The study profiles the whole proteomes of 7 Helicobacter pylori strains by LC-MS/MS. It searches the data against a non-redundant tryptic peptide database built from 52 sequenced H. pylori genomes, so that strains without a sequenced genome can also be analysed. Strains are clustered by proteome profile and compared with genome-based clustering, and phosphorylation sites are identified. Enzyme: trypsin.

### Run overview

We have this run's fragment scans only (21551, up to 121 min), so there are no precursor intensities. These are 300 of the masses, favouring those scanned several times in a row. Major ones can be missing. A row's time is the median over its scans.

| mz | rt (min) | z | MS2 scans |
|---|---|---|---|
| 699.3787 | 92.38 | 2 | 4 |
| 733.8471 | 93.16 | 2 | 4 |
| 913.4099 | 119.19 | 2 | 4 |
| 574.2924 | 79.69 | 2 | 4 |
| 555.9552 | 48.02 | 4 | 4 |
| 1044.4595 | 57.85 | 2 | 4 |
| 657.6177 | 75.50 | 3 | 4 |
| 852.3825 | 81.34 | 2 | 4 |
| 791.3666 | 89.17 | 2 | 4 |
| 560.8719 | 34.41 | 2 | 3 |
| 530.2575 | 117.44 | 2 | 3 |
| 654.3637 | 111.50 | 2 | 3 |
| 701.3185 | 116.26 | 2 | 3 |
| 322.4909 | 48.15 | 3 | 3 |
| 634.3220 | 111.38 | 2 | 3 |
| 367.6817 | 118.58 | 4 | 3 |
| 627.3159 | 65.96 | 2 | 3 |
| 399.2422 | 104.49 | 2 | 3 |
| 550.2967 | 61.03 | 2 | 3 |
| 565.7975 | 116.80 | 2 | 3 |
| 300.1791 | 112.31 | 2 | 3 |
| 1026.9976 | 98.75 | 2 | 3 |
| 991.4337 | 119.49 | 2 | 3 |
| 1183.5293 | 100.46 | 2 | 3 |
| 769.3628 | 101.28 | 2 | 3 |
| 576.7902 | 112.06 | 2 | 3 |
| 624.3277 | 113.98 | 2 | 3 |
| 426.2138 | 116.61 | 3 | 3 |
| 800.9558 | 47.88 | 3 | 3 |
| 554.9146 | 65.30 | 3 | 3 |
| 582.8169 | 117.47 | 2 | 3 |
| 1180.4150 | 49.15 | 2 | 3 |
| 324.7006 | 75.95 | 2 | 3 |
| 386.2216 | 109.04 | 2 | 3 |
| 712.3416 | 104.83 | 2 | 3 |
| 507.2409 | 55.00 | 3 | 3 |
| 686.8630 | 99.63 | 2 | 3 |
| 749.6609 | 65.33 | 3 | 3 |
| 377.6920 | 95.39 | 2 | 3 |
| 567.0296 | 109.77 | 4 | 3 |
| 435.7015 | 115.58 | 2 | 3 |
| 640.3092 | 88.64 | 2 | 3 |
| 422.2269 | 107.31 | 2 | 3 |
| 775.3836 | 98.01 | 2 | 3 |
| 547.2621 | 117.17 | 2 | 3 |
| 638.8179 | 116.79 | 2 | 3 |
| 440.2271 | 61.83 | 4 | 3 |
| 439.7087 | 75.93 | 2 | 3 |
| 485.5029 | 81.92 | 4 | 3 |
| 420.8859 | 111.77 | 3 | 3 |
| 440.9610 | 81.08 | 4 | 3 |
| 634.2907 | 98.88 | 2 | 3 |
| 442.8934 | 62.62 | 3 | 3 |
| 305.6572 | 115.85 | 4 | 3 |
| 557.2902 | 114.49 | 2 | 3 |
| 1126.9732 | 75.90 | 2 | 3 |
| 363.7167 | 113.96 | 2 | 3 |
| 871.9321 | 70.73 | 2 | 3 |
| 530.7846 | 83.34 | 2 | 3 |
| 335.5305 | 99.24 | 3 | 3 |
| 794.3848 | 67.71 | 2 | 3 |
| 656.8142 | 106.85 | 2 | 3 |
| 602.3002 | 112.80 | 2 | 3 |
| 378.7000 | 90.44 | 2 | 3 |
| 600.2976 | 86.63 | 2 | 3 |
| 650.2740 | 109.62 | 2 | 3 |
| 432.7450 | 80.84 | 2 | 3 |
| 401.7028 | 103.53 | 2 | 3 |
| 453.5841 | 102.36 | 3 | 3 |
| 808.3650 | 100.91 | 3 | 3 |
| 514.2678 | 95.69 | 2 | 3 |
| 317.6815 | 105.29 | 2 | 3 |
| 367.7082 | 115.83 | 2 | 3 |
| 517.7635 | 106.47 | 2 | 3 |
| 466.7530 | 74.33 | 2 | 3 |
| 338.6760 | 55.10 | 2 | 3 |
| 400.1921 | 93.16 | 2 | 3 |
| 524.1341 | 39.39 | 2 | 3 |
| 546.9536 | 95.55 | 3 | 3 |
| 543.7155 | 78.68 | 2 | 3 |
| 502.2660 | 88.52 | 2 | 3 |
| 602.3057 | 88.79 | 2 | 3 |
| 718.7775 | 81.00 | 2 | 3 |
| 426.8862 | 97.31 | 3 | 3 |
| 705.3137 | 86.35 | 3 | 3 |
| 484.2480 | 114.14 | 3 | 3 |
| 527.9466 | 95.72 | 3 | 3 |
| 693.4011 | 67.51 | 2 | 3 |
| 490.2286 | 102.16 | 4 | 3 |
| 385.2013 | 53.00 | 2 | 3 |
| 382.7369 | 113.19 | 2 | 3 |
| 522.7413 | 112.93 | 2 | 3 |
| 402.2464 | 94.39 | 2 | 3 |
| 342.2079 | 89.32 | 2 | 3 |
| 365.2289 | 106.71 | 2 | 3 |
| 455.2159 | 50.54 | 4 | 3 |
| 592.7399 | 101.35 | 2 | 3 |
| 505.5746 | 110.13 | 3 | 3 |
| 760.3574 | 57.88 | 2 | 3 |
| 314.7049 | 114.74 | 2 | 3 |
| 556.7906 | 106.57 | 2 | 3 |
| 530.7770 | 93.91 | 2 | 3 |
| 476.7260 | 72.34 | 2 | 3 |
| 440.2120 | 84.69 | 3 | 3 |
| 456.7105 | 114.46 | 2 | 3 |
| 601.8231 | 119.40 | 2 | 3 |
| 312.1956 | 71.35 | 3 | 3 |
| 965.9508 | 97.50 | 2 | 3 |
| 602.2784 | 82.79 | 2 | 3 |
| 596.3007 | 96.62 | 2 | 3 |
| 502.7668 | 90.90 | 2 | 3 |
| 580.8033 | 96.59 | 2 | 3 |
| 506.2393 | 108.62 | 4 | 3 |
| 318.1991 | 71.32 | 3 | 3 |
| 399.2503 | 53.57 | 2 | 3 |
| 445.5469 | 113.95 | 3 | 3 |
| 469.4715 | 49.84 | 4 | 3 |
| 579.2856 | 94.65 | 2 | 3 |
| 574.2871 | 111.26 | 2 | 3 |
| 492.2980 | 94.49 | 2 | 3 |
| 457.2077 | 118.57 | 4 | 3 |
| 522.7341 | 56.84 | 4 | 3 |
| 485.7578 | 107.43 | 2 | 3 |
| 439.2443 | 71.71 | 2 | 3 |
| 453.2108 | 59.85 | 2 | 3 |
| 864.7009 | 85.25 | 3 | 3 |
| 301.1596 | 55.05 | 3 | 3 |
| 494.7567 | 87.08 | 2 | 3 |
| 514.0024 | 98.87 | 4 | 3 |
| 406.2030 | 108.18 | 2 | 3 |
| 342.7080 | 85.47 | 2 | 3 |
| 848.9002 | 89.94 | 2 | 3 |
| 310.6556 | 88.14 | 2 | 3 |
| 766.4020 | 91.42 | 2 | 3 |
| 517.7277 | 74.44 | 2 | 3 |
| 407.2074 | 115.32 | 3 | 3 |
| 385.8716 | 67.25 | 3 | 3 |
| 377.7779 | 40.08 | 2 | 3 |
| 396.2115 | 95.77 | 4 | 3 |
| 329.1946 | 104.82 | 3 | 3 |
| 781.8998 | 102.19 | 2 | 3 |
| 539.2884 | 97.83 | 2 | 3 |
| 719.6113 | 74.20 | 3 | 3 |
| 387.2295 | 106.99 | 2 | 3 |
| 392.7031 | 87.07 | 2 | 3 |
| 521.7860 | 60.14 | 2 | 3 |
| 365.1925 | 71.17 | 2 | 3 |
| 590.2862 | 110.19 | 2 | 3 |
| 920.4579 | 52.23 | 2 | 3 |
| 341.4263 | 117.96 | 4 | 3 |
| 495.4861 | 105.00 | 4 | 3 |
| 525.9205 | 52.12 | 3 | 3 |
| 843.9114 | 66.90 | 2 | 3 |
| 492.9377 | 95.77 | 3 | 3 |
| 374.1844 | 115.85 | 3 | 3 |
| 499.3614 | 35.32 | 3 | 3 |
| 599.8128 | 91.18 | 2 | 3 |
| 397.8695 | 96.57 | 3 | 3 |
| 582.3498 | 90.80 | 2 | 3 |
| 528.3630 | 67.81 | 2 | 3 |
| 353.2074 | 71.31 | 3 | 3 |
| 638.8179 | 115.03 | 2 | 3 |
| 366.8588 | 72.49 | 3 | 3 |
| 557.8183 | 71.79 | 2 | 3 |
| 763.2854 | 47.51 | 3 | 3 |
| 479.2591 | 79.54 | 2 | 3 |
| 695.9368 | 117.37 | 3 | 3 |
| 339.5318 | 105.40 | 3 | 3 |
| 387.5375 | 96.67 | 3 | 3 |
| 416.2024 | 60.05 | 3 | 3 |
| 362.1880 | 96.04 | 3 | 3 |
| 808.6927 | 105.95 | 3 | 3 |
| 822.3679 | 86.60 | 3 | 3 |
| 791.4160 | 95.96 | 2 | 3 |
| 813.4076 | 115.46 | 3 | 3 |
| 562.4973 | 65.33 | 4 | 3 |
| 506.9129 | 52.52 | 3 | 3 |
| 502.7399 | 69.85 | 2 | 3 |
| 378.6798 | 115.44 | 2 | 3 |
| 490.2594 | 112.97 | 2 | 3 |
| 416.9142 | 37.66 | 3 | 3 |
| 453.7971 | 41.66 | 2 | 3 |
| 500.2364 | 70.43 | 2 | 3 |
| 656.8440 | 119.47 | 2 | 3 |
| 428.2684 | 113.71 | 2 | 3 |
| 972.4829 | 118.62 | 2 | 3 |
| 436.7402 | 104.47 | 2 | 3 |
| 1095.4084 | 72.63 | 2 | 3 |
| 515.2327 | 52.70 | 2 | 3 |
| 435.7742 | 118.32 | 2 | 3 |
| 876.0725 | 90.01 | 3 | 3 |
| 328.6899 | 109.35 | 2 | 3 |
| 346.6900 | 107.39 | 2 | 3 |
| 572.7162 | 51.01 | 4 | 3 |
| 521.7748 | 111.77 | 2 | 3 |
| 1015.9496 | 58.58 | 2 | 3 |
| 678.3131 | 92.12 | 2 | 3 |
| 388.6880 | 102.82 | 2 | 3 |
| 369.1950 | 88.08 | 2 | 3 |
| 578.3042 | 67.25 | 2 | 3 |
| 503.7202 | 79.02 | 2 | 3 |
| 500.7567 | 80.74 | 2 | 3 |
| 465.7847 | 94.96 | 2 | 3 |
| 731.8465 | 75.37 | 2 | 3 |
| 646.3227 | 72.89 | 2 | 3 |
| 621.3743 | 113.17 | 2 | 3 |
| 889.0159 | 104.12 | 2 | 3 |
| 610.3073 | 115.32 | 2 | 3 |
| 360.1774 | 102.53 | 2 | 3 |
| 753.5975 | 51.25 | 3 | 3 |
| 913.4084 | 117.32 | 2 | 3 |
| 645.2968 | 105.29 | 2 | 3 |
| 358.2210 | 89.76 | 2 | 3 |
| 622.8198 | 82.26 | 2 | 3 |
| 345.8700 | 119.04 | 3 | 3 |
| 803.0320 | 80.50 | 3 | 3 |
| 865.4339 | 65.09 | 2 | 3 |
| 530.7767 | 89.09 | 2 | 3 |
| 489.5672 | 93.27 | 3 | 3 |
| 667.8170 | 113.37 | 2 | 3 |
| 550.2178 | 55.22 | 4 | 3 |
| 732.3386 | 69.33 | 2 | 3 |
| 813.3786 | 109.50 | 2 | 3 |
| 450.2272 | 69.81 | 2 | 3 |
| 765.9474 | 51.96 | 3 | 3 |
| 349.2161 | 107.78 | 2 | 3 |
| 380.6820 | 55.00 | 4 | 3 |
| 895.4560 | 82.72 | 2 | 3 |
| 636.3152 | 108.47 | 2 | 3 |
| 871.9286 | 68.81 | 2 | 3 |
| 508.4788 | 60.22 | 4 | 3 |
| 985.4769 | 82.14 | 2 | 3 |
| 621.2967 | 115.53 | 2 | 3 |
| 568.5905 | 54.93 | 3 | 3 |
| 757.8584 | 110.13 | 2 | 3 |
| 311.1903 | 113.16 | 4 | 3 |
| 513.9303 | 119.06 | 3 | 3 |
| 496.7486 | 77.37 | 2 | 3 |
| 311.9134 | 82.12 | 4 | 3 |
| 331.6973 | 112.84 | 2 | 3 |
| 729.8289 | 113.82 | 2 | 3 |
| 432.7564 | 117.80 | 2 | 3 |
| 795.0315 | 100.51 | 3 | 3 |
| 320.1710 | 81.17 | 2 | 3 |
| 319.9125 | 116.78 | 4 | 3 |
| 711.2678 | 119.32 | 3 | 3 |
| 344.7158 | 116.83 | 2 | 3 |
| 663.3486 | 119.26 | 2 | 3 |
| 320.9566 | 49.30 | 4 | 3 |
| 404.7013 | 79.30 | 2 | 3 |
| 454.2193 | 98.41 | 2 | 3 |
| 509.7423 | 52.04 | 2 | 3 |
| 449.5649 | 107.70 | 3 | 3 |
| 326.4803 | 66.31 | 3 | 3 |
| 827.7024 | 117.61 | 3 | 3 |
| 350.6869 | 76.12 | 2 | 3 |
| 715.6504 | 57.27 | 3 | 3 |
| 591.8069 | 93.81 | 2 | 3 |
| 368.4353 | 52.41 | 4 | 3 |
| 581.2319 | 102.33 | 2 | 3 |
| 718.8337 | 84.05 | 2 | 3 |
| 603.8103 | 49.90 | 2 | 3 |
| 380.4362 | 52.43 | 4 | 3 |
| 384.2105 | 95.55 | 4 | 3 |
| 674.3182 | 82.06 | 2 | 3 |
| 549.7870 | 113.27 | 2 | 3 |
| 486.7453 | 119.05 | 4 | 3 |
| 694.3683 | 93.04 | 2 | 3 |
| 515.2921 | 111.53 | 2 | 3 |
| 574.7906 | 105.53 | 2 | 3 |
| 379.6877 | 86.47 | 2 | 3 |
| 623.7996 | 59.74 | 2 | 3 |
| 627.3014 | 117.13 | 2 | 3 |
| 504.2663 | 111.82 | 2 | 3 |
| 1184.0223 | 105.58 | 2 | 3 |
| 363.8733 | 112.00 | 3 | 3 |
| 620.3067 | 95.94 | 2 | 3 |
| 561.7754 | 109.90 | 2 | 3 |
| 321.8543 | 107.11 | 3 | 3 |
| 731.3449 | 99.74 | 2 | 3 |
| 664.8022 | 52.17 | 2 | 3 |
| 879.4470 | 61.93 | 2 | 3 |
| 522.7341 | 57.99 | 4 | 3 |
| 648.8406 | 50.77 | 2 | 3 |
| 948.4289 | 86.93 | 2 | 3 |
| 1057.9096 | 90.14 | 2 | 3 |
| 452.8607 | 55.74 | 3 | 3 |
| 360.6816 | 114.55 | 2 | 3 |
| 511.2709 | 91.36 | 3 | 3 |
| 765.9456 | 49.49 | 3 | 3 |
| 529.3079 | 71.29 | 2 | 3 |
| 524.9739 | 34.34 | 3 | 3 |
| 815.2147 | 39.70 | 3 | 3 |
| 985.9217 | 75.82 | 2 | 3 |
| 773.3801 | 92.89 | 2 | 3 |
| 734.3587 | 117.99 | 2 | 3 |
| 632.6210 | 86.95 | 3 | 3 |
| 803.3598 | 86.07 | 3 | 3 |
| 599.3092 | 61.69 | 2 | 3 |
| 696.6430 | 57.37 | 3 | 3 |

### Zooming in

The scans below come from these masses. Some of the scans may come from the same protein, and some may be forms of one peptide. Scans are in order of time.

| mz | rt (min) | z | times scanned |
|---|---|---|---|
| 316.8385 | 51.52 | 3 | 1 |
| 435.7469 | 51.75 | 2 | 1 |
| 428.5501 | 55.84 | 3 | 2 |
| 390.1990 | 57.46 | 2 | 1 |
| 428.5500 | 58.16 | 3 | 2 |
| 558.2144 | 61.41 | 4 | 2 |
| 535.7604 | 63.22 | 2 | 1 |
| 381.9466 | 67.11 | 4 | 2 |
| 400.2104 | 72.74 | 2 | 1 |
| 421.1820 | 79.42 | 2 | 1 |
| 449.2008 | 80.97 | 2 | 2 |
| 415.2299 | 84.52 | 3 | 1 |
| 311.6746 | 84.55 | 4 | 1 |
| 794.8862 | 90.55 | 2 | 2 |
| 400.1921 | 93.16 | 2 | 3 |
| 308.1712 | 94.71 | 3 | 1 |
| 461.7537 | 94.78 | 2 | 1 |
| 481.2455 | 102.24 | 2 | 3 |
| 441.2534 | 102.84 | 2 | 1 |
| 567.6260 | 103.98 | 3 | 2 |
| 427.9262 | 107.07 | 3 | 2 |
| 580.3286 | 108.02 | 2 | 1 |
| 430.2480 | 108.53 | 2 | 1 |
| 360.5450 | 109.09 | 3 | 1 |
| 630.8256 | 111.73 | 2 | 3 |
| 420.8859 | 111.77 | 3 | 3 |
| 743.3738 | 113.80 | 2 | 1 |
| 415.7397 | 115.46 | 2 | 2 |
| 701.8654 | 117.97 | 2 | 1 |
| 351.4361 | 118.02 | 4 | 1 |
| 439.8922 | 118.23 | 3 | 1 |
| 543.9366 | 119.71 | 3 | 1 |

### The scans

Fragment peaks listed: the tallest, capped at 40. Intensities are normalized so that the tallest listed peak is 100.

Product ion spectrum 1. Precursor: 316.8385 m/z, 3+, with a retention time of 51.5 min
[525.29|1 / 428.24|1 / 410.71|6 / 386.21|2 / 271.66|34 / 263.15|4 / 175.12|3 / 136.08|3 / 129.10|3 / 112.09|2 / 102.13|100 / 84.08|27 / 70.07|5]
Top candidate: KYDPNRR (prob. 98%)
Source protein: NADPH flavin oxidoreductase (frxA, V5SID4)
Peak identities:
P immonium 70.07
K-NH3 immonium 84.08
R-NH3 immonium 112.09
Y immonium 136.08
y1 175.12
y4-NH3^2+ 263.15
y4^2+ 271.66
y6^2+ 410.71
y3-NH3 428.24
y4-NH3 525.29

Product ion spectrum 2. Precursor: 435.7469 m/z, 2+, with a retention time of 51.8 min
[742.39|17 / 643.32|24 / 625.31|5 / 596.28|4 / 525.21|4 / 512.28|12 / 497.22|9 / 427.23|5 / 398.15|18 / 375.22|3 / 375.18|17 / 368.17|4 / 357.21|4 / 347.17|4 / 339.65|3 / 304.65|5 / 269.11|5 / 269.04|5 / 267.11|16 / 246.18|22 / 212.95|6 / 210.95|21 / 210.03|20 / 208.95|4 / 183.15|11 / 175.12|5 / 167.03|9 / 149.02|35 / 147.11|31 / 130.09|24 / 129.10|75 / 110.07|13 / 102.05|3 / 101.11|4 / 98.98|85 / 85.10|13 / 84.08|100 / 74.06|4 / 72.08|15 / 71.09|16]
Top candidate: KVMHEVK (prob. 98%)
Source protein: NADPH flavin oxidoreductase (frxA, V5SID4)
Peak identities:
V immonium 72.08
K-NH3 immonium 84.08
a1 101.11
E immonium 102.05
H immonium 110.07
y1-H2O 129.10
y1-NH3 130.09
y1 147.11
y2 246.18
b5-NH3^2+ 304.65
y3-H2O 357.21
internal-VMH 368.17
y3 375.22
internal-MHE 398.15
precursor-NH3^2+ 427.23
internal-VMHE 497.22
y4 512.28
b5 625.31
y5 643.32
y6 742.39

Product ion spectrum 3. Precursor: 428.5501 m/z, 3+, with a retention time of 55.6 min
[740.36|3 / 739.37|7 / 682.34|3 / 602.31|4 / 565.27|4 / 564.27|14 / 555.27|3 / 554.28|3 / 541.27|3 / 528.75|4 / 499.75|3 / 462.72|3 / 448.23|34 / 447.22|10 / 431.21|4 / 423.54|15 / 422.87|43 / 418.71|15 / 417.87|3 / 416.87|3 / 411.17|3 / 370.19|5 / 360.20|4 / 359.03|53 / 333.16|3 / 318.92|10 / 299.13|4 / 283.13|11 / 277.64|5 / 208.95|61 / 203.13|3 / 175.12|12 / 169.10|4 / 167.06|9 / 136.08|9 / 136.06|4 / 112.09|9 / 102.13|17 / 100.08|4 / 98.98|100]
Top candidate: RAYGPGQH(+57.02)GQR (prob. 75%)
Source protein: Small ribosomal subunit protein uS4 (rpsD, P56011), if the peptide is right
Peak identities:
R-NH3 immonium 112.09
Y immonium 136.08
y1 175.12
y4^2+ 277.64
y5-NH3^2+ 333.16
y3 360.20
y6^2+ 370.19
y7^2+ 418.71
precursor-NH3^3+ 422.87
b4-NH3 431.21
y8^2+ 447.22
b4 448.23
b8^2+ 462.72
y9^2+ 528.75
y4 554.28
b10^2+ 555.27
y10^2+ 564.27
b6 602.31
y5 682.34
y6 739.37

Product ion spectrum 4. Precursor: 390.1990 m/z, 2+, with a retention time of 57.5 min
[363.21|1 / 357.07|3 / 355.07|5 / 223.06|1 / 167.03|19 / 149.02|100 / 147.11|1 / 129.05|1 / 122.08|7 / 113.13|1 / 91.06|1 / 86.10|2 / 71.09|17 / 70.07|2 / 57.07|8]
Top candidate: PGQHGQR (prob. 35%)
Source protein: Small ribosomal subunit protein uS4 (rpsD, P56011), if the peptide is right
Peak identities:
P immonium 70.07

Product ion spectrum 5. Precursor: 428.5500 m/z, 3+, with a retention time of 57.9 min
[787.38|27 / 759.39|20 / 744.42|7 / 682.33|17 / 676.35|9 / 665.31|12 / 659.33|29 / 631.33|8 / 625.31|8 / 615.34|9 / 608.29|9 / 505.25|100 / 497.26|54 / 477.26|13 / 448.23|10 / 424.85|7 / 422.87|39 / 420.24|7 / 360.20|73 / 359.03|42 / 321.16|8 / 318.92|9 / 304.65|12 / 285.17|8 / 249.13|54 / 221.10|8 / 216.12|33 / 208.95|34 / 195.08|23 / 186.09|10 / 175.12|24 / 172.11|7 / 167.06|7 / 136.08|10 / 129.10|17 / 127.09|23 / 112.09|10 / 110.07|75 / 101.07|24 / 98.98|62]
Top candidate: (+57.02)-RAYGPGQHGQR (prob. 70%)
Source protein: Small ribosomal subunit protein uS4 (rpsD, P56011), if the peptide is right
Peak identities:
Q immonium 101.07
H immonium 110.07
R-NH3 immonium 112.09
Y immonium 136.08
y1 175.12
internal-GQ 186.09
y4^2+ 249.13
b2 285.17
y5-NH3^2+ 304.65
b6-H2O^2+ 321.16
y3 360.20
a3 420.24
precursor-NH3^3+ 422.87
b3 448.23
a4 477.26
y4 497.26
b4 505.25
y5-NH3 608.29
y5 625.31
a6 631.33
b6 659.33
y6-NH3 665.31
y6 682.33
a7 759.39
b7 787.38

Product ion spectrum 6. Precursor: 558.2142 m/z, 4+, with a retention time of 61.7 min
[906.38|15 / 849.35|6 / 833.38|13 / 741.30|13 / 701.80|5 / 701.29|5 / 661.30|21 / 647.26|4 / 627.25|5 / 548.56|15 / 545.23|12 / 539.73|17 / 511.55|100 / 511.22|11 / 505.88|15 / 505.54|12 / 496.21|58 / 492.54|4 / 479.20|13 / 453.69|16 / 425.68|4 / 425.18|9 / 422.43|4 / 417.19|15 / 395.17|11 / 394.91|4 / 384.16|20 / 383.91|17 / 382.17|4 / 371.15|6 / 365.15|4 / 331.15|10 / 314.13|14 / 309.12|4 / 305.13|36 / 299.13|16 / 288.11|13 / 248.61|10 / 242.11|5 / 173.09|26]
Top candidate: not identified

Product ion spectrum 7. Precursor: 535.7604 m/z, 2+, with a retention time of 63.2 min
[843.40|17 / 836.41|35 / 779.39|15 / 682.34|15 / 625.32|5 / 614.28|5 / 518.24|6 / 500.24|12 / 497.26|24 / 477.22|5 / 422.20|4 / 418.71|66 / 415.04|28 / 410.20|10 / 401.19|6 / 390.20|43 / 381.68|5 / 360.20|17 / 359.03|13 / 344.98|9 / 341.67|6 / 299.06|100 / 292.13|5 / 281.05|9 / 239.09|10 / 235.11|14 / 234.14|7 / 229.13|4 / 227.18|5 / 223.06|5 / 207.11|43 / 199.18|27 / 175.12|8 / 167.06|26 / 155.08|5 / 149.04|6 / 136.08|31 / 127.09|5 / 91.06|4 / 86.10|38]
Top candidate: AYGPGQHGQR (prob. 99%)
Source protein: Small ribosomal subunit protein uS4 (rpsD, P56011)
Peak identities:
internal-GP-CO 127.09
Y immonium 136.08
internal-GP 155.08
y1 175.12
a2 207.11
b2 235.11
b3 292.13
y6^2+ 341.67
y3 360.20
y7-NH3^2+ 381.68
y7^2+ 390.20
y8-NH3^2+ 410.20
y8^2+ 418.71
internal-PGQHG 477.22
y4 497.26
y9^2+ 500.24
y5 625.32
y6 682.34
y7 779.39
y8 836.41

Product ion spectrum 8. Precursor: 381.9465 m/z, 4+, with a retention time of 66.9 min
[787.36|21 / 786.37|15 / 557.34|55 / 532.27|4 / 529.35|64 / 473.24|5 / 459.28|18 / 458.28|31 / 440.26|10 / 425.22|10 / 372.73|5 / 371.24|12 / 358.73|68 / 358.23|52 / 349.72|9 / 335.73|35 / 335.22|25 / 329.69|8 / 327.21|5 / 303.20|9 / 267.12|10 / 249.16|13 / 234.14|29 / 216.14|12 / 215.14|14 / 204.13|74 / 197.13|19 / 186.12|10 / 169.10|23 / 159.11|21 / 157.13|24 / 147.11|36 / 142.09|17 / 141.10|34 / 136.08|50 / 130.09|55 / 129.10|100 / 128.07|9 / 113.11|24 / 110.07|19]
Top candidate: no confident match

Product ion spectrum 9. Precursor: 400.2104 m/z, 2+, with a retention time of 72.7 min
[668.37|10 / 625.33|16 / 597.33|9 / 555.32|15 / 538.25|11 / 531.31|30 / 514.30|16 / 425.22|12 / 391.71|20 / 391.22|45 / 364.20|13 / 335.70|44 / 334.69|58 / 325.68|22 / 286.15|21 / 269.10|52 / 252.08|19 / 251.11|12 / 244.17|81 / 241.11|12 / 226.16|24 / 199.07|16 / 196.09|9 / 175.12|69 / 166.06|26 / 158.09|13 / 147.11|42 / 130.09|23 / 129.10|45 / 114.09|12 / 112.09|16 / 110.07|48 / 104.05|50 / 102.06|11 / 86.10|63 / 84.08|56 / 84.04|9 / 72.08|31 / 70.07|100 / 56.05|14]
Top candidate: MHSSLPK (prob. 95%)
Source protein: Bifunctional protein GlmU (glmU, Q9ZLF6)
Peak identities:
P immonium 70.07
K-NH3 immonium 84.08
L/I immonium 86.10
M immonium 104.05
H immonium 110.07
y1-H2O 129.10
y1-NH3 130.09
y1 147.11
y2-H2O 226.16
a2 241.11
y2 244.17
b2 269.10
y6-H2O^2+ 325.68
y6^2+ 334.69
internal-HSSL 425.22
y5 531.31
b5-H2O 538.25
y6 668.37

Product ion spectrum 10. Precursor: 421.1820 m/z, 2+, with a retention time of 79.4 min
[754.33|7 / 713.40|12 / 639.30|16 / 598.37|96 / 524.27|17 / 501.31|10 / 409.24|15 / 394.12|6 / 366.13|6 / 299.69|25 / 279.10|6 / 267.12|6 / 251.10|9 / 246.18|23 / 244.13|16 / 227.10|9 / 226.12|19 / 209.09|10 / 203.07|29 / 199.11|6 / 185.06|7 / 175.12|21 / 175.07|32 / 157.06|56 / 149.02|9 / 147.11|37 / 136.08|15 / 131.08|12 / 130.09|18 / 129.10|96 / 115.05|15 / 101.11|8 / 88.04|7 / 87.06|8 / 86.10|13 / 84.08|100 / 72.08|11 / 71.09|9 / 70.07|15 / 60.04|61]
Top candidate: SDDN(+0.98)YVK (prob. 99%)
Source protein: Urease subunit alpha (ureA, P14916)
Peak identities:
a1 60.04
V immonium 72.08
K-NH3 immonium 84.08
D immonium 88.04
K immonium 101.11
y1-H2O 129.10
y1-NH3 130.09
Y immonium 136.08
y1 147.11
a2 175.07
b2-H2O 185.06
b2 203.07
y2 246.18
internal-DN(+0.98)Y 394.12
y3 409.24
y4 524.27
y5 639.30
y6 754.33

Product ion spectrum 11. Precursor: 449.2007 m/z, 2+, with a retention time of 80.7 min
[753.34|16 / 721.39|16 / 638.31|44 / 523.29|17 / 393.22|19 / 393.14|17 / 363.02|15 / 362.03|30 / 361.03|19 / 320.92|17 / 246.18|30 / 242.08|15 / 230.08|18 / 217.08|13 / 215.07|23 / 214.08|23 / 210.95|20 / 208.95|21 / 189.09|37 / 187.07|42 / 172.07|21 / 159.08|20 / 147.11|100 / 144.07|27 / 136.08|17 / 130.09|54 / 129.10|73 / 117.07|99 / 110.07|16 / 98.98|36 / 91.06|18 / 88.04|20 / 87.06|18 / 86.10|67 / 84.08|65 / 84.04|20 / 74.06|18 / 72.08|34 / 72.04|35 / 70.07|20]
Top candidate: (+57.02)-SDDNYVK (prob. 75%)
Source protein: Urease subunit alpha (ureA, P14916), if the peptide is right
Peak identities:
V immonium 72.08
K-NH3 immonium 84.08
N immonium 87.06
D immonium 88.04
a1 117.07
y1-H2O 129.10
y1-NH3 130.09
Y immonium 136.08
y1 147.11
b2-H2O 242.08
y2 246.18
internal-DNY 393.14
y4 523.29
y5 638.31
y6 753.34

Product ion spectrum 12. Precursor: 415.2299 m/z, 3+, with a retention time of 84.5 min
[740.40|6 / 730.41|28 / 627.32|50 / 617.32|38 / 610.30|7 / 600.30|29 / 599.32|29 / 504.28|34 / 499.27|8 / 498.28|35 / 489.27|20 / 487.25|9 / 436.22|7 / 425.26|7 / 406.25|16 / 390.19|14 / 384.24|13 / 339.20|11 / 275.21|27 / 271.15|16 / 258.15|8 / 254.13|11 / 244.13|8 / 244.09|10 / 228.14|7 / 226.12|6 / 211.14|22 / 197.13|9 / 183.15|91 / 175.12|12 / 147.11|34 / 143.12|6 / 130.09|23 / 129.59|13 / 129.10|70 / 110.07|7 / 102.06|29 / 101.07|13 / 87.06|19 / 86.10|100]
Top candidate: NRLNELNDKK (prob. 99%)
Source protein: Chromosomal replication initiator protein DnaA (dnaA, O26057)
Peak identities:
L/I immonium 86.10
a1 87.06
E immonium 102.06
y1-H2O 129.10
y2-NH3^2+ 129.59
y1-NH3 130.09
y1 147.11
internal-LN 228.14
internal-NE 244.09
y4-NH3^2+ 244.13
b2-NH3 254.13
b2 271.15
y2 275.21
b3 384.24
y4-NH3 487.25
b4 498.28
y4 504.28
b5-NH3 610.30
b5 627.32
b6 740.40

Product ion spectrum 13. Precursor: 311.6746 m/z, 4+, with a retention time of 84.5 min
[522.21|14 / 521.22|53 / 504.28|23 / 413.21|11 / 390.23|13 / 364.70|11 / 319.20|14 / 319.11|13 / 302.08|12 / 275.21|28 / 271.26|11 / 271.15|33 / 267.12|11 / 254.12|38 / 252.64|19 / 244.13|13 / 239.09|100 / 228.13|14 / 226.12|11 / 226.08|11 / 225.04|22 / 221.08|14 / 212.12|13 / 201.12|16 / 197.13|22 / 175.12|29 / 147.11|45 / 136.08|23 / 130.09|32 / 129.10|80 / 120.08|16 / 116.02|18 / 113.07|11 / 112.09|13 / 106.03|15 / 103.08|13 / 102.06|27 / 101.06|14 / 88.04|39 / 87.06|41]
Same neutral mass as scan 12, at another charge and at about the same time. Recurring here: scan 12's b2, y1, y2 and y4.
Top candidate: NRLNELNDKK (prob. 99%)
Source protein: Chromosomal replication initiator protein DnaA (dnaA, O26057)
Peak identities:
a1 87.06
D immonium 88.04
E immonium 102.06
R-NH3 immonium 112.09
y1-H2O 129.10
y1-NH3 130.09
y1 147.11
y4-NH3^2+ 244.13
y4^2+ 252.64
b2-NH3 254.12
b2 271.15
y2 275.21
y6-H2O^2+ 364.70
y3 390.23
y4 504.28

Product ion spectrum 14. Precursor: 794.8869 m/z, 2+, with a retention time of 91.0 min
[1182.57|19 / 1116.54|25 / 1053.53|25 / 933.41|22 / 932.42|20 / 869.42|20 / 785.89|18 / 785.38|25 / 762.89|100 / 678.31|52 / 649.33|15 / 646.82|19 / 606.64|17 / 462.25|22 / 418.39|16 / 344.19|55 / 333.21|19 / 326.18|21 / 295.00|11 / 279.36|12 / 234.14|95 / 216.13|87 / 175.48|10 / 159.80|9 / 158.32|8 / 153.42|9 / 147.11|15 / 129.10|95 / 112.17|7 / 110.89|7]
Top candidate: SKQEALM(+15.99)HADEVSK (prob. 99%)
Source protein: SPOR domain-containing protein (F7218_00255, A0A7K1NY59)
Peak identities:
y1-H2O 129.10
y1 147.11
b2 216.13
y2 234.14
b3-H2O 326.18
y3 333.21
b3 344.19
y4 462.25
b12^2+ 678.31
precursor-CH4SO^2+ 762.89
y7 785.38
precursor-H2O^2+ 785.89
y8 932.42
y10 1116.54

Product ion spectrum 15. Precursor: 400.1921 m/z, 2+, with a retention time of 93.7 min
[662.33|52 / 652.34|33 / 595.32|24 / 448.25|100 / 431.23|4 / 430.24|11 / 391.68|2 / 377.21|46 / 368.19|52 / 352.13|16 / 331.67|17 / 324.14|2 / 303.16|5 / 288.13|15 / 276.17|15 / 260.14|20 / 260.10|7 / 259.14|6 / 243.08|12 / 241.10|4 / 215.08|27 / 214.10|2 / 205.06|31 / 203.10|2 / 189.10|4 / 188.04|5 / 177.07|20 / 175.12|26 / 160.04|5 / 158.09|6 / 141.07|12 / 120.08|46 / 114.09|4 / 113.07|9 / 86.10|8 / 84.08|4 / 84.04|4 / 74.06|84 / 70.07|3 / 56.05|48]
Top candidate: M(+15.99)GFATTR (prob. 99%)
Source protein: Small ribosomal subunit protein uS4 (rpsD, P56011)
Peak identities:
T immonium 74.06
F immonium 120.08
b2-CH4SO 141.07
y1-NH3 158.09
y1 175.12
a2 177.07
internal-TT 203.10
b2 205.06
y2-NH3 259.14
y2 276.17
b3-CH4SO 288.13
a3 324.14
b3 352.13
precursor-CH4SO^2+ 368.19
y3 377.21
y4-H2O 430.24
y4-NH3 431.23
y4 448.25
y5 595.32
y6 652.34

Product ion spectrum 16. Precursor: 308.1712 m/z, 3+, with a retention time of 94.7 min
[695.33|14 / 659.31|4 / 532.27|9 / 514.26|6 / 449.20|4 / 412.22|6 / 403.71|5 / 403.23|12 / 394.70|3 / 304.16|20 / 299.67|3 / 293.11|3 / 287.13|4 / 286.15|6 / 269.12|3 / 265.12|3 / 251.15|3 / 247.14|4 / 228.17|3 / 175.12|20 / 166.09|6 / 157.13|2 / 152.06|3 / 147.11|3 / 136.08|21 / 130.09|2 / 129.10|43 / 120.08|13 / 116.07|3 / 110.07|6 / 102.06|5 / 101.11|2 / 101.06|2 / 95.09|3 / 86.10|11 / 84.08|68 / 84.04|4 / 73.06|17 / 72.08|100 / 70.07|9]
Top candidate: VKYEVER (prob. 99%)
Source protein: Band 7 domain-containing protein (BIZ48_00650, A0A024C3S1)
Peak identities:
V immonium 72.08
E-H2O immonium 84.04
K-NH3 immonium 84.08
K immonium 101.11
E immonium 102.06
Y immonium 136.08
y1 175.12
b2 228.17
internal-YE-CO 265.12
y2-H2O 286.15
y2-NH3 287.13
internal-YE 293.11
y2 304.16
y3 403.23
y6-NH3^2+ 403.71
y6^2+ 412.22
y4-H2O 514.26
y4 532.27
y5 695.33

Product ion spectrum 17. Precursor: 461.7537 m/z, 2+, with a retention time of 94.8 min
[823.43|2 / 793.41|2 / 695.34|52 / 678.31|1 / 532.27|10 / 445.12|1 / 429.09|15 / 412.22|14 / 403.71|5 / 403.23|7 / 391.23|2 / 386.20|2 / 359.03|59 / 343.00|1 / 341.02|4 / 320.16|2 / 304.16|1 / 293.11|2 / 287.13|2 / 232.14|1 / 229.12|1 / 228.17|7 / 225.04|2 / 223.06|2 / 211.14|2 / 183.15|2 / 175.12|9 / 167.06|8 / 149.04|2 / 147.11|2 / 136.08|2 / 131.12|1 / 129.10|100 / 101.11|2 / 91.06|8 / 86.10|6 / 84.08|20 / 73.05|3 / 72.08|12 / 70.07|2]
Same neutral mass as scan 16, in a different charge state and at about the same time. Shared peaks include scan 16's b2, y1, y2, y3, y4, y5 and y6^2+.
Top candidate: VKYEVER (prob. 99%)
Source protein: Band 7 domain-containing protein (BIZ48_00650, A0A024C3S1)
Peak identities:
V immonium 72.08
K-NH3 immonium 84.08
K immonium 101.11
Y immonium 136.08
y1 175.12
b2-NH3 211.14
b2 228.17
y2-NH3 287.13
y2 304.16
y3-NH3 386.20
b3 391.23
y3 403.23
y6-NH3^2+ 403.71
y6^2+ 412.22
y4 532.27
y5-NH3 678.31
y5 695.34
y6 823.43

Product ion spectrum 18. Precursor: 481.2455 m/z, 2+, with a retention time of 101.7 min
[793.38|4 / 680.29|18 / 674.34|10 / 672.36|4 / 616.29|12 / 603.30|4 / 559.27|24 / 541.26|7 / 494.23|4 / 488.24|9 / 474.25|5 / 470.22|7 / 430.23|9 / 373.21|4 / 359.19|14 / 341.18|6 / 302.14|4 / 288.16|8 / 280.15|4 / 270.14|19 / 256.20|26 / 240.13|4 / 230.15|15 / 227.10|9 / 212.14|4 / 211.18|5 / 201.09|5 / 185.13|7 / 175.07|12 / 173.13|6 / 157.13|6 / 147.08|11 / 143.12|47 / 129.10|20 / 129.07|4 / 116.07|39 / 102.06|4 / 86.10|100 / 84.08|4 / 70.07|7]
Top candidate: SSIAETKEP (prob. 99%)
Source protein: Band 7 domain-containing protein (BIZ48_00650, A0A024C3S1)
Peak identities:
P immonium 70.07
K-NH3 immonium 84.08
L/I immonium 86.10
E immonium 102.06
y1 116.07
a2 147.08
internal-IA-CO 157.13
b2 175.07
internal-IA 185.13
internal-AE 201.09
internal-TK-H2O 212.14
y2-H2O 227.10
internal-TK 230.15
b3-H2O 270.14
b3 288.16
internal-AET 302.14
b4-H2O 341.18
b4 359.19
y3 373.21
internal-AETK 430.23
b5-H2O 470.22
y4 474.25
b5 488.24
y5 603.30
y6 674.34

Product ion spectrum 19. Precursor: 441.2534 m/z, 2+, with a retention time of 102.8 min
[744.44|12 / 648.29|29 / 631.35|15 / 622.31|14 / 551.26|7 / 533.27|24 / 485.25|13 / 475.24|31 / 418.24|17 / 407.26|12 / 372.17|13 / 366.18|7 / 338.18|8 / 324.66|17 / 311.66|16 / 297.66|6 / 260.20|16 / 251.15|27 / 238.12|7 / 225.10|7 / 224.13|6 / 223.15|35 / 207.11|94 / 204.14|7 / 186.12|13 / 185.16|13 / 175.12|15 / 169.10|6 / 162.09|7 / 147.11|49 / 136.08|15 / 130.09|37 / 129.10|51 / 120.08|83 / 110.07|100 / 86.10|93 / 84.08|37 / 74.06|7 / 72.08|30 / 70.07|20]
Top candidate: HLSHFLK (prob. 99%)
Source protein: dihydropteroate synthase (folP, A0A2T6V1B4)
Peak identities:
K-NH3 immonium 84.08
L/I immonium 86.10
H immonium 110.07
F immonium 120.08
y1-H2O 129.10
y1-NH3 130.09
y1 147.11
a2 223.15
internal-SH 225.10
b4^2+ 238.12
b2 251.15
y2 260.20
b5^2+ 311.66
b3 338.18
internal-SHF 372.17
y3 407.26
b4 475.24
internal-LSHF 485.25
b5 622.31
y5 631.35
y6 744.44

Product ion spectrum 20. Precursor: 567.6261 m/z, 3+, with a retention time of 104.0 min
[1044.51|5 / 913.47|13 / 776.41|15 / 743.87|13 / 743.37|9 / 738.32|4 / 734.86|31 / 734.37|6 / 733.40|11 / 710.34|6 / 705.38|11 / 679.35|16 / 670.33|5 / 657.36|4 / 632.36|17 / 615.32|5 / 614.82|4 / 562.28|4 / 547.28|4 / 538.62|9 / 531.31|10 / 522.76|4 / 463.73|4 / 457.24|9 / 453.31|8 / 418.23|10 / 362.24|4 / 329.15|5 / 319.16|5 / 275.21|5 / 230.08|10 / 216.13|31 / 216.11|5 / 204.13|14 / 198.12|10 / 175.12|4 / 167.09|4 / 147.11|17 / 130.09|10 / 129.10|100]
Relative to scan 14, this peptide measures about 112.10 Da heavier. Shared peaks include scan 14's b2 and y1. Moved by the same mass: scan 14's y8 to 1044.51 (y9 here).
Top candidate: SKQEALMHADEVSKK (prob. 99%)
Source protein: SPOR domain-containing protein (F7218_00255, A0A7K1NY59)
Peak identities:
y1-H2O 129.10
y1-NH3 130.09
y1 147.11
b2-H2O 198.12
b2 216.13
y2 275.21
y3 362.24
y8^2+ 457.24
y9^2+ 522.76
y14^3+ 538.62
y11^2+ 614.82
y11^2+ isotope 615.32
b6 657.36
y12-H2O^2+ 670.33
y12^2+ 679.35
y6 705.38
y13-NH3^2+ 734.86
y13^2+ 743.37
y13^2+ isotope 743.87
y7 776.41
y8 913.47
y9 1044.51

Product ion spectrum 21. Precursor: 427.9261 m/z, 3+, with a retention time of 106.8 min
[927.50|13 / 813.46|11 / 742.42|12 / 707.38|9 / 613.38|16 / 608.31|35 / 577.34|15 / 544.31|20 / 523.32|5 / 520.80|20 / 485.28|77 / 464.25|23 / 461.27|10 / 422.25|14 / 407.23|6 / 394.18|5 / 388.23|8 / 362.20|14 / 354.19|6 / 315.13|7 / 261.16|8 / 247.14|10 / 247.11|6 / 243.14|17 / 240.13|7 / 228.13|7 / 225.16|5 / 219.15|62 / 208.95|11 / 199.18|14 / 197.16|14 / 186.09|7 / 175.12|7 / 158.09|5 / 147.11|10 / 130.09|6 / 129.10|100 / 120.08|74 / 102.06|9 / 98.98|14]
Top candidate: KLINAEKPNVR (prob. 99%)
Source protein: ATP-dependent zinc metalloprotease FtsH (ftsH, P71408)
Peak identities:
E immonium 102.06
y1-NH3 158.09
y1 175.12
b2-NH3 225.16
y4^2+ 243.14
internal-NAE 315.13
y3 388.23
y7^2+ 407.23
precursor-NH3^3+ 422.25
y8^2+ 464.25
y4 485.28
y9^2+ 520.80
b5-NH3 523.32
y10^2+ 577.34
y5 613.38
y6 742.42
y7 813.46
y8 927.50

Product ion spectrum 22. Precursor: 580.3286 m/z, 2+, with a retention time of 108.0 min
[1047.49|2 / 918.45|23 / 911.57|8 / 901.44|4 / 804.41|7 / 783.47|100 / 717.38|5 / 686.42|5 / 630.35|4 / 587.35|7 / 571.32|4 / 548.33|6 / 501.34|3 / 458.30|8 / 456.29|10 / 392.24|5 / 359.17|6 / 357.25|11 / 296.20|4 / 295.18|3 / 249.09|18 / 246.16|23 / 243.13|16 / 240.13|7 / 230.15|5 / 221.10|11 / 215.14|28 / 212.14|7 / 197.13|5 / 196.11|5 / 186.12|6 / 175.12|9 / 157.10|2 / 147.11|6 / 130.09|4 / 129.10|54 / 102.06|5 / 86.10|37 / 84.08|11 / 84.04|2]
Top candidate: M(+15.99)TKPVVIEAR (prob. 99%)
Source protein: SPOR domain-containing protein (F7218_00255, A0A7K1NY59)
Peak identities:
E-H2O immonium 84.04
K-NH3 immonium 84.08
L/I immonium 86.10
E immonium 102.06
y1 175.12
internal-PV 197.13
internal-TK-H2O 212.14
internal-IE-CO 215.14
a2 221.10
internal-TK 230.15
internal-IE 243.13
y2 246.16
b2 249.09
internal-PVV 296.20
b3-H2O 359.17
y7^2+ 392.24
y8^2+ 456.29
precursor-CH4SO^2+ 548.33
precursor-H2O^2+ 571.32
y5 587.35
y6 686.42
y7 783.47
y8 911.57

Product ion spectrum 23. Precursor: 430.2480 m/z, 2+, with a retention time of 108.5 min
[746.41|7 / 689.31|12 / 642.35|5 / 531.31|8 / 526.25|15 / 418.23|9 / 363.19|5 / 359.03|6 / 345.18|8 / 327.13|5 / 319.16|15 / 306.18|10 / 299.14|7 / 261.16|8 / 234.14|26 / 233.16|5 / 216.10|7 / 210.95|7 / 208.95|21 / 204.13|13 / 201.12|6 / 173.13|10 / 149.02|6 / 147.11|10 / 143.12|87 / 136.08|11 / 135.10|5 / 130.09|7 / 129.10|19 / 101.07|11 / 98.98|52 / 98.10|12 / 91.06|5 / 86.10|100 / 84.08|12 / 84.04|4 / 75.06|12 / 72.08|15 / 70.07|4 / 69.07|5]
Top candidate: ISQLVD(+57.02)K (prob. 75%)
Source protein: LPP20 lipoprotein (lpp20, P0A0V0), if the peptide is right
Peak identities:
V immonium 72.08
Q-NH3 immonium 84.04
K-NH3 immonium 84.08
L/I immonium 86.10
Q immonium 101.07
y1-H2O 129.10
y1-NH3 130.09
y1 147.11
a2 173.13
b2 201.12
y2 319.16
y3 418.23
y4 531.31
y5-NH3 642.35
y6 746.41

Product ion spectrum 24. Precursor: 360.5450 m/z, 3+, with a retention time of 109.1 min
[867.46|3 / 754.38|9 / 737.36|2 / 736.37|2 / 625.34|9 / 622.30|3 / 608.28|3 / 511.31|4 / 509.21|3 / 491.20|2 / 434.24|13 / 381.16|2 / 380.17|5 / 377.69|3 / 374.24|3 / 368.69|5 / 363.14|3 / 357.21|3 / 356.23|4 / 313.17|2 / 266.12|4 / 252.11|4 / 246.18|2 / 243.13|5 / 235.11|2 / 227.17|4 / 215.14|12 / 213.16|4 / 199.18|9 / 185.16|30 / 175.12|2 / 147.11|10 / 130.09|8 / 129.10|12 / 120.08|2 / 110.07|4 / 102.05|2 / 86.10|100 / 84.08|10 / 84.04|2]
Top candidate: IVLENHQVK (prob. 45%); VILENHQVK (prob. 45%)
Peak identities, taking the likeliest candidate:
E-H2O immonium 84.04
K-NH3 immonium 84.08
L/I immonium 86.10
E immonium 102.05
H immonium 110.07
y1-H2O 129.10
y1-NH3 130.09
y1 147.11
a2 185.16
b2 213.16
internal-LE-CO 215.14
internal-LE 243.13
y2 246.18
internal-NH 252.11
internal-HQ 266.12
y5^2+ 313.17
y3-H2O 356.23
y3-NH3 357.21
y6-H2O^2+ 368.69
y3 374.24
y6^2+ 377.69
internal-NHQ 380.17
y7^2+ 434.24
internal-ENHQ 509.21
y4 511.31
y5 625.34
y6-H2O 736.37
y6-NH3 737.36
y6 754.38
y7 867.46

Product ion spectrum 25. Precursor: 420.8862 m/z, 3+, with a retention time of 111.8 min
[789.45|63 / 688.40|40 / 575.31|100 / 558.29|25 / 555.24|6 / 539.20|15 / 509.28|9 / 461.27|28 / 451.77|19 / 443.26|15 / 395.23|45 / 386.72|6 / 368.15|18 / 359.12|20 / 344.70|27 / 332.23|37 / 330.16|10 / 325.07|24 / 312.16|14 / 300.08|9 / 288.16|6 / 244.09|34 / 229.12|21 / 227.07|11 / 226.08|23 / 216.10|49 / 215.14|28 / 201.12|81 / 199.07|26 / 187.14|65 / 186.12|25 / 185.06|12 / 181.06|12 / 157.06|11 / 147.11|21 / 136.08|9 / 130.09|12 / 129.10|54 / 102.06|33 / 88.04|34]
Top candidate: NEDITINEGKK (prob. 99%)
Source protein: Urease subunit alpha (ureA, P14916)
Peak identities:
D immonium 88.04
E immonium 102.06
y1-H2O 129.10
y1-NH3 130.09
y1 147.11
internal-GK 186.12
internal-IT-CO 187.14
internal-DI-CO 201.12
internal-IT 215.14
a2 216.10
b2-H2O 226.08
b2-NH3 227.07
internal-DI 229.12
b2 244.09
y5^2+ 288.16
internal-DIT-H2O 312.16
internal-DIT 330.16
y3 332.23
y6^2+ 344.70
b3 359.12
y7-NH3^2+ 386.72
y7^2+ 395.23
y4-H2O 443.26
y8^2+ 451.77
y4 461.27
y9^2+ 509.28
b5-H2O 555.24
y5-NH3 558.29
y5 575.31
y6 688.40
y7 789.45

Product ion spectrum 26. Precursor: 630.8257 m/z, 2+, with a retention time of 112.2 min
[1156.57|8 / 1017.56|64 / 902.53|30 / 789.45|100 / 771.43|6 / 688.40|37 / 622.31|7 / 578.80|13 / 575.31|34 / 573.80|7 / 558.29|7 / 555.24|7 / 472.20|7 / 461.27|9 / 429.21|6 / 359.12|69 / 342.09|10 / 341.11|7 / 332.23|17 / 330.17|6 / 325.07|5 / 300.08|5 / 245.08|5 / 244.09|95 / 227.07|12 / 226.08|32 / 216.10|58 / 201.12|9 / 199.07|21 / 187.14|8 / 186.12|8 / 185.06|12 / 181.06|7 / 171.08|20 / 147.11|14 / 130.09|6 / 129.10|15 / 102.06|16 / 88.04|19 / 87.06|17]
The same neutral mass as scan 25, at another charge and at about the same time. Shared peaks include scan 25's b2, b3, y1, y3, y4, y5, y6 and y7.
Top candidate: NEDITINEGKK (prob. 99%)
Source protein: Urease subunit alpha (ureA, P14916)
Peak identities:
a1 87.06
D immonium 88.04
E immonium 102.06
y1-H2O 129.10
y1-NH3 130.09
y1 147.11
internal-GK 186.12
a2 216.10
b2-H2O 226.08
b2-NH3 227.07
b2 244.09
internal-ED 245.08
internal-DIT 330.17
y3 332.23
b3-H2O 341.11
b3-NH3 342.09
b3 359.12
internal-NEGK 429.21
y4 461.27
b4 472.20
b5-H2O 555.24
y5-NH3 558.29
y10^2+ 573.80
y5 575.31
precursor-NH3^2+ 622.31
y6 688.40
y7-H2O 771.43
y7 789.45
y8 902.53
y9 1017.56

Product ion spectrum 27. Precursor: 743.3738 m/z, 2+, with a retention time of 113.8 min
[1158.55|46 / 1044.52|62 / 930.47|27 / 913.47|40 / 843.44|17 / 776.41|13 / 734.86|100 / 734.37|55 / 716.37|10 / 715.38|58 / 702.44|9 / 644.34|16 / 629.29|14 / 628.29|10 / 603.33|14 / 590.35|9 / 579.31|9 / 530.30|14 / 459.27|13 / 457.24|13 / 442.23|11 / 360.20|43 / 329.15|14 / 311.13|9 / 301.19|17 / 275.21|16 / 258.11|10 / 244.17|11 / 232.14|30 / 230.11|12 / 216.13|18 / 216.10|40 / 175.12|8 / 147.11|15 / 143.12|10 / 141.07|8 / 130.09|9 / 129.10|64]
Relative to scan 20, this peptide measures about 215.12 Da lighter. Recurring here: that scan's y1, y2, y7, y8, y8^2+ and y9. Moved by the same mass: scan 20's b6 to 442.23 (b4 here).
Top candidate: QEALMHADEVSKK (prob. 99%)
Source protein: SPOR domain-containing protein (F7218_00255, A0A7K1NY59)
Peak identities:
y1-H2O 129.10
y1-NH3 130.09
y1 147.11
internal-SK 216.13
a2 230.11
b2 258.11
y2 275.21
b3-H2O 311.13
b3 329.15
b4 442.23
y8^2+ 457.24
y10^2+ 579.31
y5 590.35
precursor-H2O^2+ 734.37
precursor-NH3^2+ 734.86
y7 776.41
y8 913.47
y9 1044.52

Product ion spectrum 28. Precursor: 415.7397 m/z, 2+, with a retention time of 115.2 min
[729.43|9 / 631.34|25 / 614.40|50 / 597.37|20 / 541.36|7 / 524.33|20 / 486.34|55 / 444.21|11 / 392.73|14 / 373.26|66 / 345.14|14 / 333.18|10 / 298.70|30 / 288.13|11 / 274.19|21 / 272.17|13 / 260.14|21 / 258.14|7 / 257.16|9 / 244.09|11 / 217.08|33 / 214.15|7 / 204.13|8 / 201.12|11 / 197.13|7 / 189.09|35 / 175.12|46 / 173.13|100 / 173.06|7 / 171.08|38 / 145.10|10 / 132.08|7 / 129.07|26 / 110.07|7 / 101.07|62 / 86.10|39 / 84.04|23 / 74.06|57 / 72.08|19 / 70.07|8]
Top candidate: TDQIVVR (prob. 99%)
Source protein: a variant or close relative of GDP-mannose 4,6-dehydratase (gmd, O24885)
Peak identities:
V immonium 72.08
a1 74.06
Q-NH3 immonium 84.04
L/I immonium 86.10
Q immonium 101.07
y1 175.12
a2 189.09
b2 217.08
internal-DQ 244.09
y2-NH3 257.16
y2 274.19
b3 345.14
y3 373.26
y4 486.34
y5-NH3 597.37
y5 614.40
y6 729.43

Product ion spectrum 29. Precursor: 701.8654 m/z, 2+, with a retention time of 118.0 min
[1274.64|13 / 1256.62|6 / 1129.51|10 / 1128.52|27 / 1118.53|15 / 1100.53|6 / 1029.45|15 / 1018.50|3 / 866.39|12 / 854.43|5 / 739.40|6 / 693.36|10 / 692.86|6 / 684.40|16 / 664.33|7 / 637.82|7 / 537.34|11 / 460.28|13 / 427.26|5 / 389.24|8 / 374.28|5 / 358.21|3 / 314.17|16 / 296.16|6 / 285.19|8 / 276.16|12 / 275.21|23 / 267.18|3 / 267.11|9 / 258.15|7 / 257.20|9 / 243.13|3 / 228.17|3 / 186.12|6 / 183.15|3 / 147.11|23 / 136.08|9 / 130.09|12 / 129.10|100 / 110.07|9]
Top candidate: KGVTYDSDYVKK (prob. 99%)
Source protein: NADPH flavin oxidoreductase (frxA, V5SID4)
Peak identities:
y1-H2O 129.10
y1-NH3 130.09
Y immonium 136.08
y1 147.11
b2 186.12
internal-VK 228.17
a3 257.20
internal-GVT 258.15
b3-H2O 267.18
y2 275.21
b3 285.19
y3 374.28
y4 537.34
y11^2+ 637.82
b6 664.33
precursor-H2O^2+ 692.86
precursor-NH3^2+ 693.36
y6 739.40
y7 854.43
b8 866.39
b9 1029.45
y9-H2O 1100.53
y9 1118.53
b10 1128.52
b11 1256.62
y11 1274.64

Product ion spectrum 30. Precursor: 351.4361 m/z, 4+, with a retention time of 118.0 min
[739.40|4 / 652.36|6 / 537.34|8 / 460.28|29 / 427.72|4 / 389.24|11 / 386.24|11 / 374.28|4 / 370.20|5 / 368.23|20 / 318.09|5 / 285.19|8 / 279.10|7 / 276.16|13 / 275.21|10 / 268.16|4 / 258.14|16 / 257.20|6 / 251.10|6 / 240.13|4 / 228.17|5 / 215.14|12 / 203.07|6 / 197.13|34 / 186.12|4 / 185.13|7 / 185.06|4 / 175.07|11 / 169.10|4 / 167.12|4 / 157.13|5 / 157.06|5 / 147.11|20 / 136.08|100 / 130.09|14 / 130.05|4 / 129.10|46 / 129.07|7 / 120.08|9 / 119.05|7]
The same neutral mass as scan 29, at another charge and at about the same time. The peaks in common include that scan's b2, b3, y1, y2, y3, y4 and y6.
Top candidate: KGVTYDSDYVKK (prob. 99%)
Source protein: NADPH flavin oxidoreductase (frxA, V5SID4)
Peak identities:
y1-H2O 129.10
y1-NH3 130.09
Y immonium 136.08
y1 147.11
b2-NH3 169.10
internal-DS-CO 175.07
internal-DS-H2O 185.06
b2 186.12
internal-DS 203.07
internal-VK 228.17
internal-GVT-H2O 240.13
internal-YD-CO 251.10
a3 257.20
internal-GVT 258.14
b3-NH3 268.16
y2 275.21
internal-YD 279.10
b3 285.19
internal-DSD 318.09
b4-H2O 368.23
y6^2+ 370.20
y3 374.28
b4 386.24
y7^2+ 427.72
y4 537.34
y5 652.36
y6 739.40

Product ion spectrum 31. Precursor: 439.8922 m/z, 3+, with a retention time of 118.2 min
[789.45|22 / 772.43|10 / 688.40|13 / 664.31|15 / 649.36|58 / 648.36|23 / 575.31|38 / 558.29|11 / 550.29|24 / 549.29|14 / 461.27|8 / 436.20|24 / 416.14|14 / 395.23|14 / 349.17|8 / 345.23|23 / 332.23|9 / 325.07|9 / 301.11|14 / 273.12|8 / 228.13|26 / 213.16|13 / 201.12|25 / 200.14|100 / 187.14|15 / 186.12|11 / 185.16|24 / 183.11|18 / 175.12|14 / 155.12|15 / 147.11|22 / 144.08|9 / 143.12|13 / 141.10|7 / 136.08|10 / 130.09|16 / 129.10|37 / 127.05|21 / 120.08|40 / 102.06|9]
Relative to scan 26, the neutral mass is about 57.02 Da heavier. Shared peaks include scan 26's y1, y3, y4, y5, y6 and y7. Shifted by that mass: that scan's b2 to 301.11, b3 to 416.14.
Top candidate: (+57.02)-NEDITINEGKK (prob. 65%); NE(+57.02)DITINEGKK (prob. 10%)
Source protein: Urease subunit alpha (ureA, P14916), if the peptide is right
Peak identities, taking the likeliest candidate:
E immonium 102.06
y1-H2O 129.10
y1-NH3 130.09
a1 144.08
y1 147.11
a2 273.12
b2 301.11
y3 332.23
y7^2+ 395.23
b3 416.14
y4 461.27
y5-NH3 558.29
y5 575.31
y6 688.40
y7-NH3 772.43
y7 789.45

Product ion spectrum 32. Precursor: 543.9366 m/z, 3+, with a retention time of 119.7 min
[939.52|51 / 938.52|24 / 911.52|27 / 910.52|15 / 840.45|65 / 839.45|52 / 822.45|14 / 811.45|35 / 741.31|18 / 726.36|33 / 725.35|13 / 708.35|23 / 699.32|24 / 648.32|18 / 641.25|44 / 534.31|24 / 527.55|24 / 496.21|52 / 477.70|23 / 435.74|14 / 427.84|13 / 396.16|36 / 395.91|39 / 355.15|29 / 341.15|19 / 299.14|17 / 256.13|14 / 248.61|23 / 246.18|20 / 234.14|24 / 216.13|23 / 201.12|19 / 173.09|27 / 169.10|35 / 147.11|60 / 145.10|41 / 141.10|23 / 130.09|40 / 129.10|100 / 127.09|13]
Top candidate: SKQEALMH(+57.02)ADEVSK (prob. 20%); (+57.02)-SKQEALMHADEVSK (prob. 5%); SK(+57.02)QEALMHADEVSK (prob. 5%)
Source protein: SPOR domain-containing protein (F7218_00255, A0A7K1NY59), if the peptide is right
Peak identities, taking the likeliest candidate:
y1-H2O 129.10
y1-NH3 130.09
y1 147.11
b2 216.13
y2 234.14
y6 648.32
y12-NH3^2+ 699.32

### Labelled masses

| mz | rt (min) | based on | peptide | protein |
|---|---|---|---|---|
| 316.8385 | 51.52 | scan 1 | KYDPNRR | frxA |
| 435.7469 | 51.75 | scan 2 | KVMHEVK | frxA |
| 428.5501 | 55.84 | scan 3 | RAYGPGQH(+57.02)GQR (uncertain) | rpsD, if the peptide is right |
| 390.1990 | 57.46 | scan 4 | PGQHGQR (only a guess) | rpsD, if the peptide is right |
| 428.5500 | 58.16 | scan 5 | (+57.02)-RAYGPGQHGQR (uncertain) | rpsD, if the peptide is right |
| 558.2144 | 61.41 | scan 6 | unassigned | - |
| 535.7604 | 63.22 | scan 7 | AYGPGQHGQR | rpsD |
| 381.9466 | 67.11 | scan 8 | unassigned | - |
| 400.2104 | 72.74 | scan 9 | MHSSLPK | glmU |
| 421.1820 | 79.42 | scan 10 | SDDN(+0.98)YVK | ureA |
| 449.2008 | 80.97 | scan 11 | (+57.02)-SDDNYVK (uncertain) | ureA, if the peptide is right |
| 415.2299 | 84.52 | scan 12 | NRLNELNDKK | dnaA |
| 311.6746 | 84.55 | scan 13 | NRLNELNDKK | dnaA |
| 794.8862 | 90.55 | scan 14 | SKQEALM(+15.99)HADEVSK | SPOR domain-containing protein (A0A7K1NY59) |
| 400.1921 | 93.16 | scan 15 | M(+15.99)GFATTR | rpsD |
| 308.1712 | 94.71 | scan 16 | VKYEVER | Band 7 domain-containing protein (A0A024C3S1) |
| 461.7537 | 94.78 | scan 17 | VKYEVER | Band 7 domain-containing protein (A0A024C3S1) |
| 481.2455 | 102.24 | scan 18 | SSIAETKEP | Band 7 domain-containing protein (A0A024C3S1) |
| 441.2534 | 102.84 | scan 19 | HLSHFLK | folP |
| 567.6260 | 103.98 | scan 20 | SKQEALMHADEVSKK | SPOR domain-containing protein (A0A7K1NY59) |
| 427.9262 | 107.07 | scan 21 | KLINAEKPNVR | ftsH |
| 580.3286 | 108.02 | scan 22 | M(+15.99)TKPVVIEAR | SPOR domain-containing protein (A0A7K1NY59) |
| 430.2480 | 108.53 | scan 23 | ISQLVD(+57.02)K (uncertain) | lpp20, if the peptide is right |
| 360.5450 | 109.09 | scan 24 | IVLENHQVK (only a guess) | - |
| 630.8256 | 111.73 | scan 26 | NEDITINEGKK | ureA |
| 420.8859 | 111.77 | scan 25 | NEDITINEGKK | ureA |
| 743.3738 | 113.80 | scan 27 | QEALMHADEVSKK | SPOR domain-containing protein (A0A7K1NY59) |
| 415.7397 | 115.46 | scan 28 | TDQIVVR | a variant or close relative of gmd |
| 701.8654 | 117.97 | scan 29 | KGVTYDSDYVKK | frxA |
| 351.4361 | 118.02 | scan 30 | KGVTYDSDYVKK | frxA |
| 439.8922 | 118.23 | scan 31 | (+57.02)-NEDITINEGKK (uncertain) | ureA, if the peptide is right |
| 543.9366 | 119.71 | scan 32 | SKQEALMH(+57.02)ADEVSK (only a guess) | SPOR domain-containing protein (A0A7K1NY59), if the peptide is right |

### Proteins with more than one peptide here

- Scans 1, 2, 29 and 30: 3 peptides of NADPH flavin oxidoreductase (frxA, V5SID4). These scans cover residues 18-24 and 87-104 of its 218 residues.
- Scans 7 and 15: 2 peptides of Small ribosomal subunit protein uS4 (rpsD, P56011). These scans cover residues 37-46 and 107-113 of its 208 residues. Scans 3, 4 and 5 may belong here too.
- Scans 10, 25 and 26: 2 peptides of Urease subunit alpha (ureA, P14916). These scans cover residues 115-125 and 228-234 of its 238 residues. Scans 11 and 31 may belong here too.
- Scans 14, 20, 22 and 27: 4 peptides of SPOR domain-containing protein (F7218_00255, A0A7K1NY59). These scans cover residues 245-269 of its 269 residues. Scan 32 may belong here too.
- Scans 16, 17 and 18: 2 peptides of Band 7 domain-containing protein (BIZ48_00650, A0A024C3S1). These scans cover residues 251-257 and 354-362 of its 362 residues.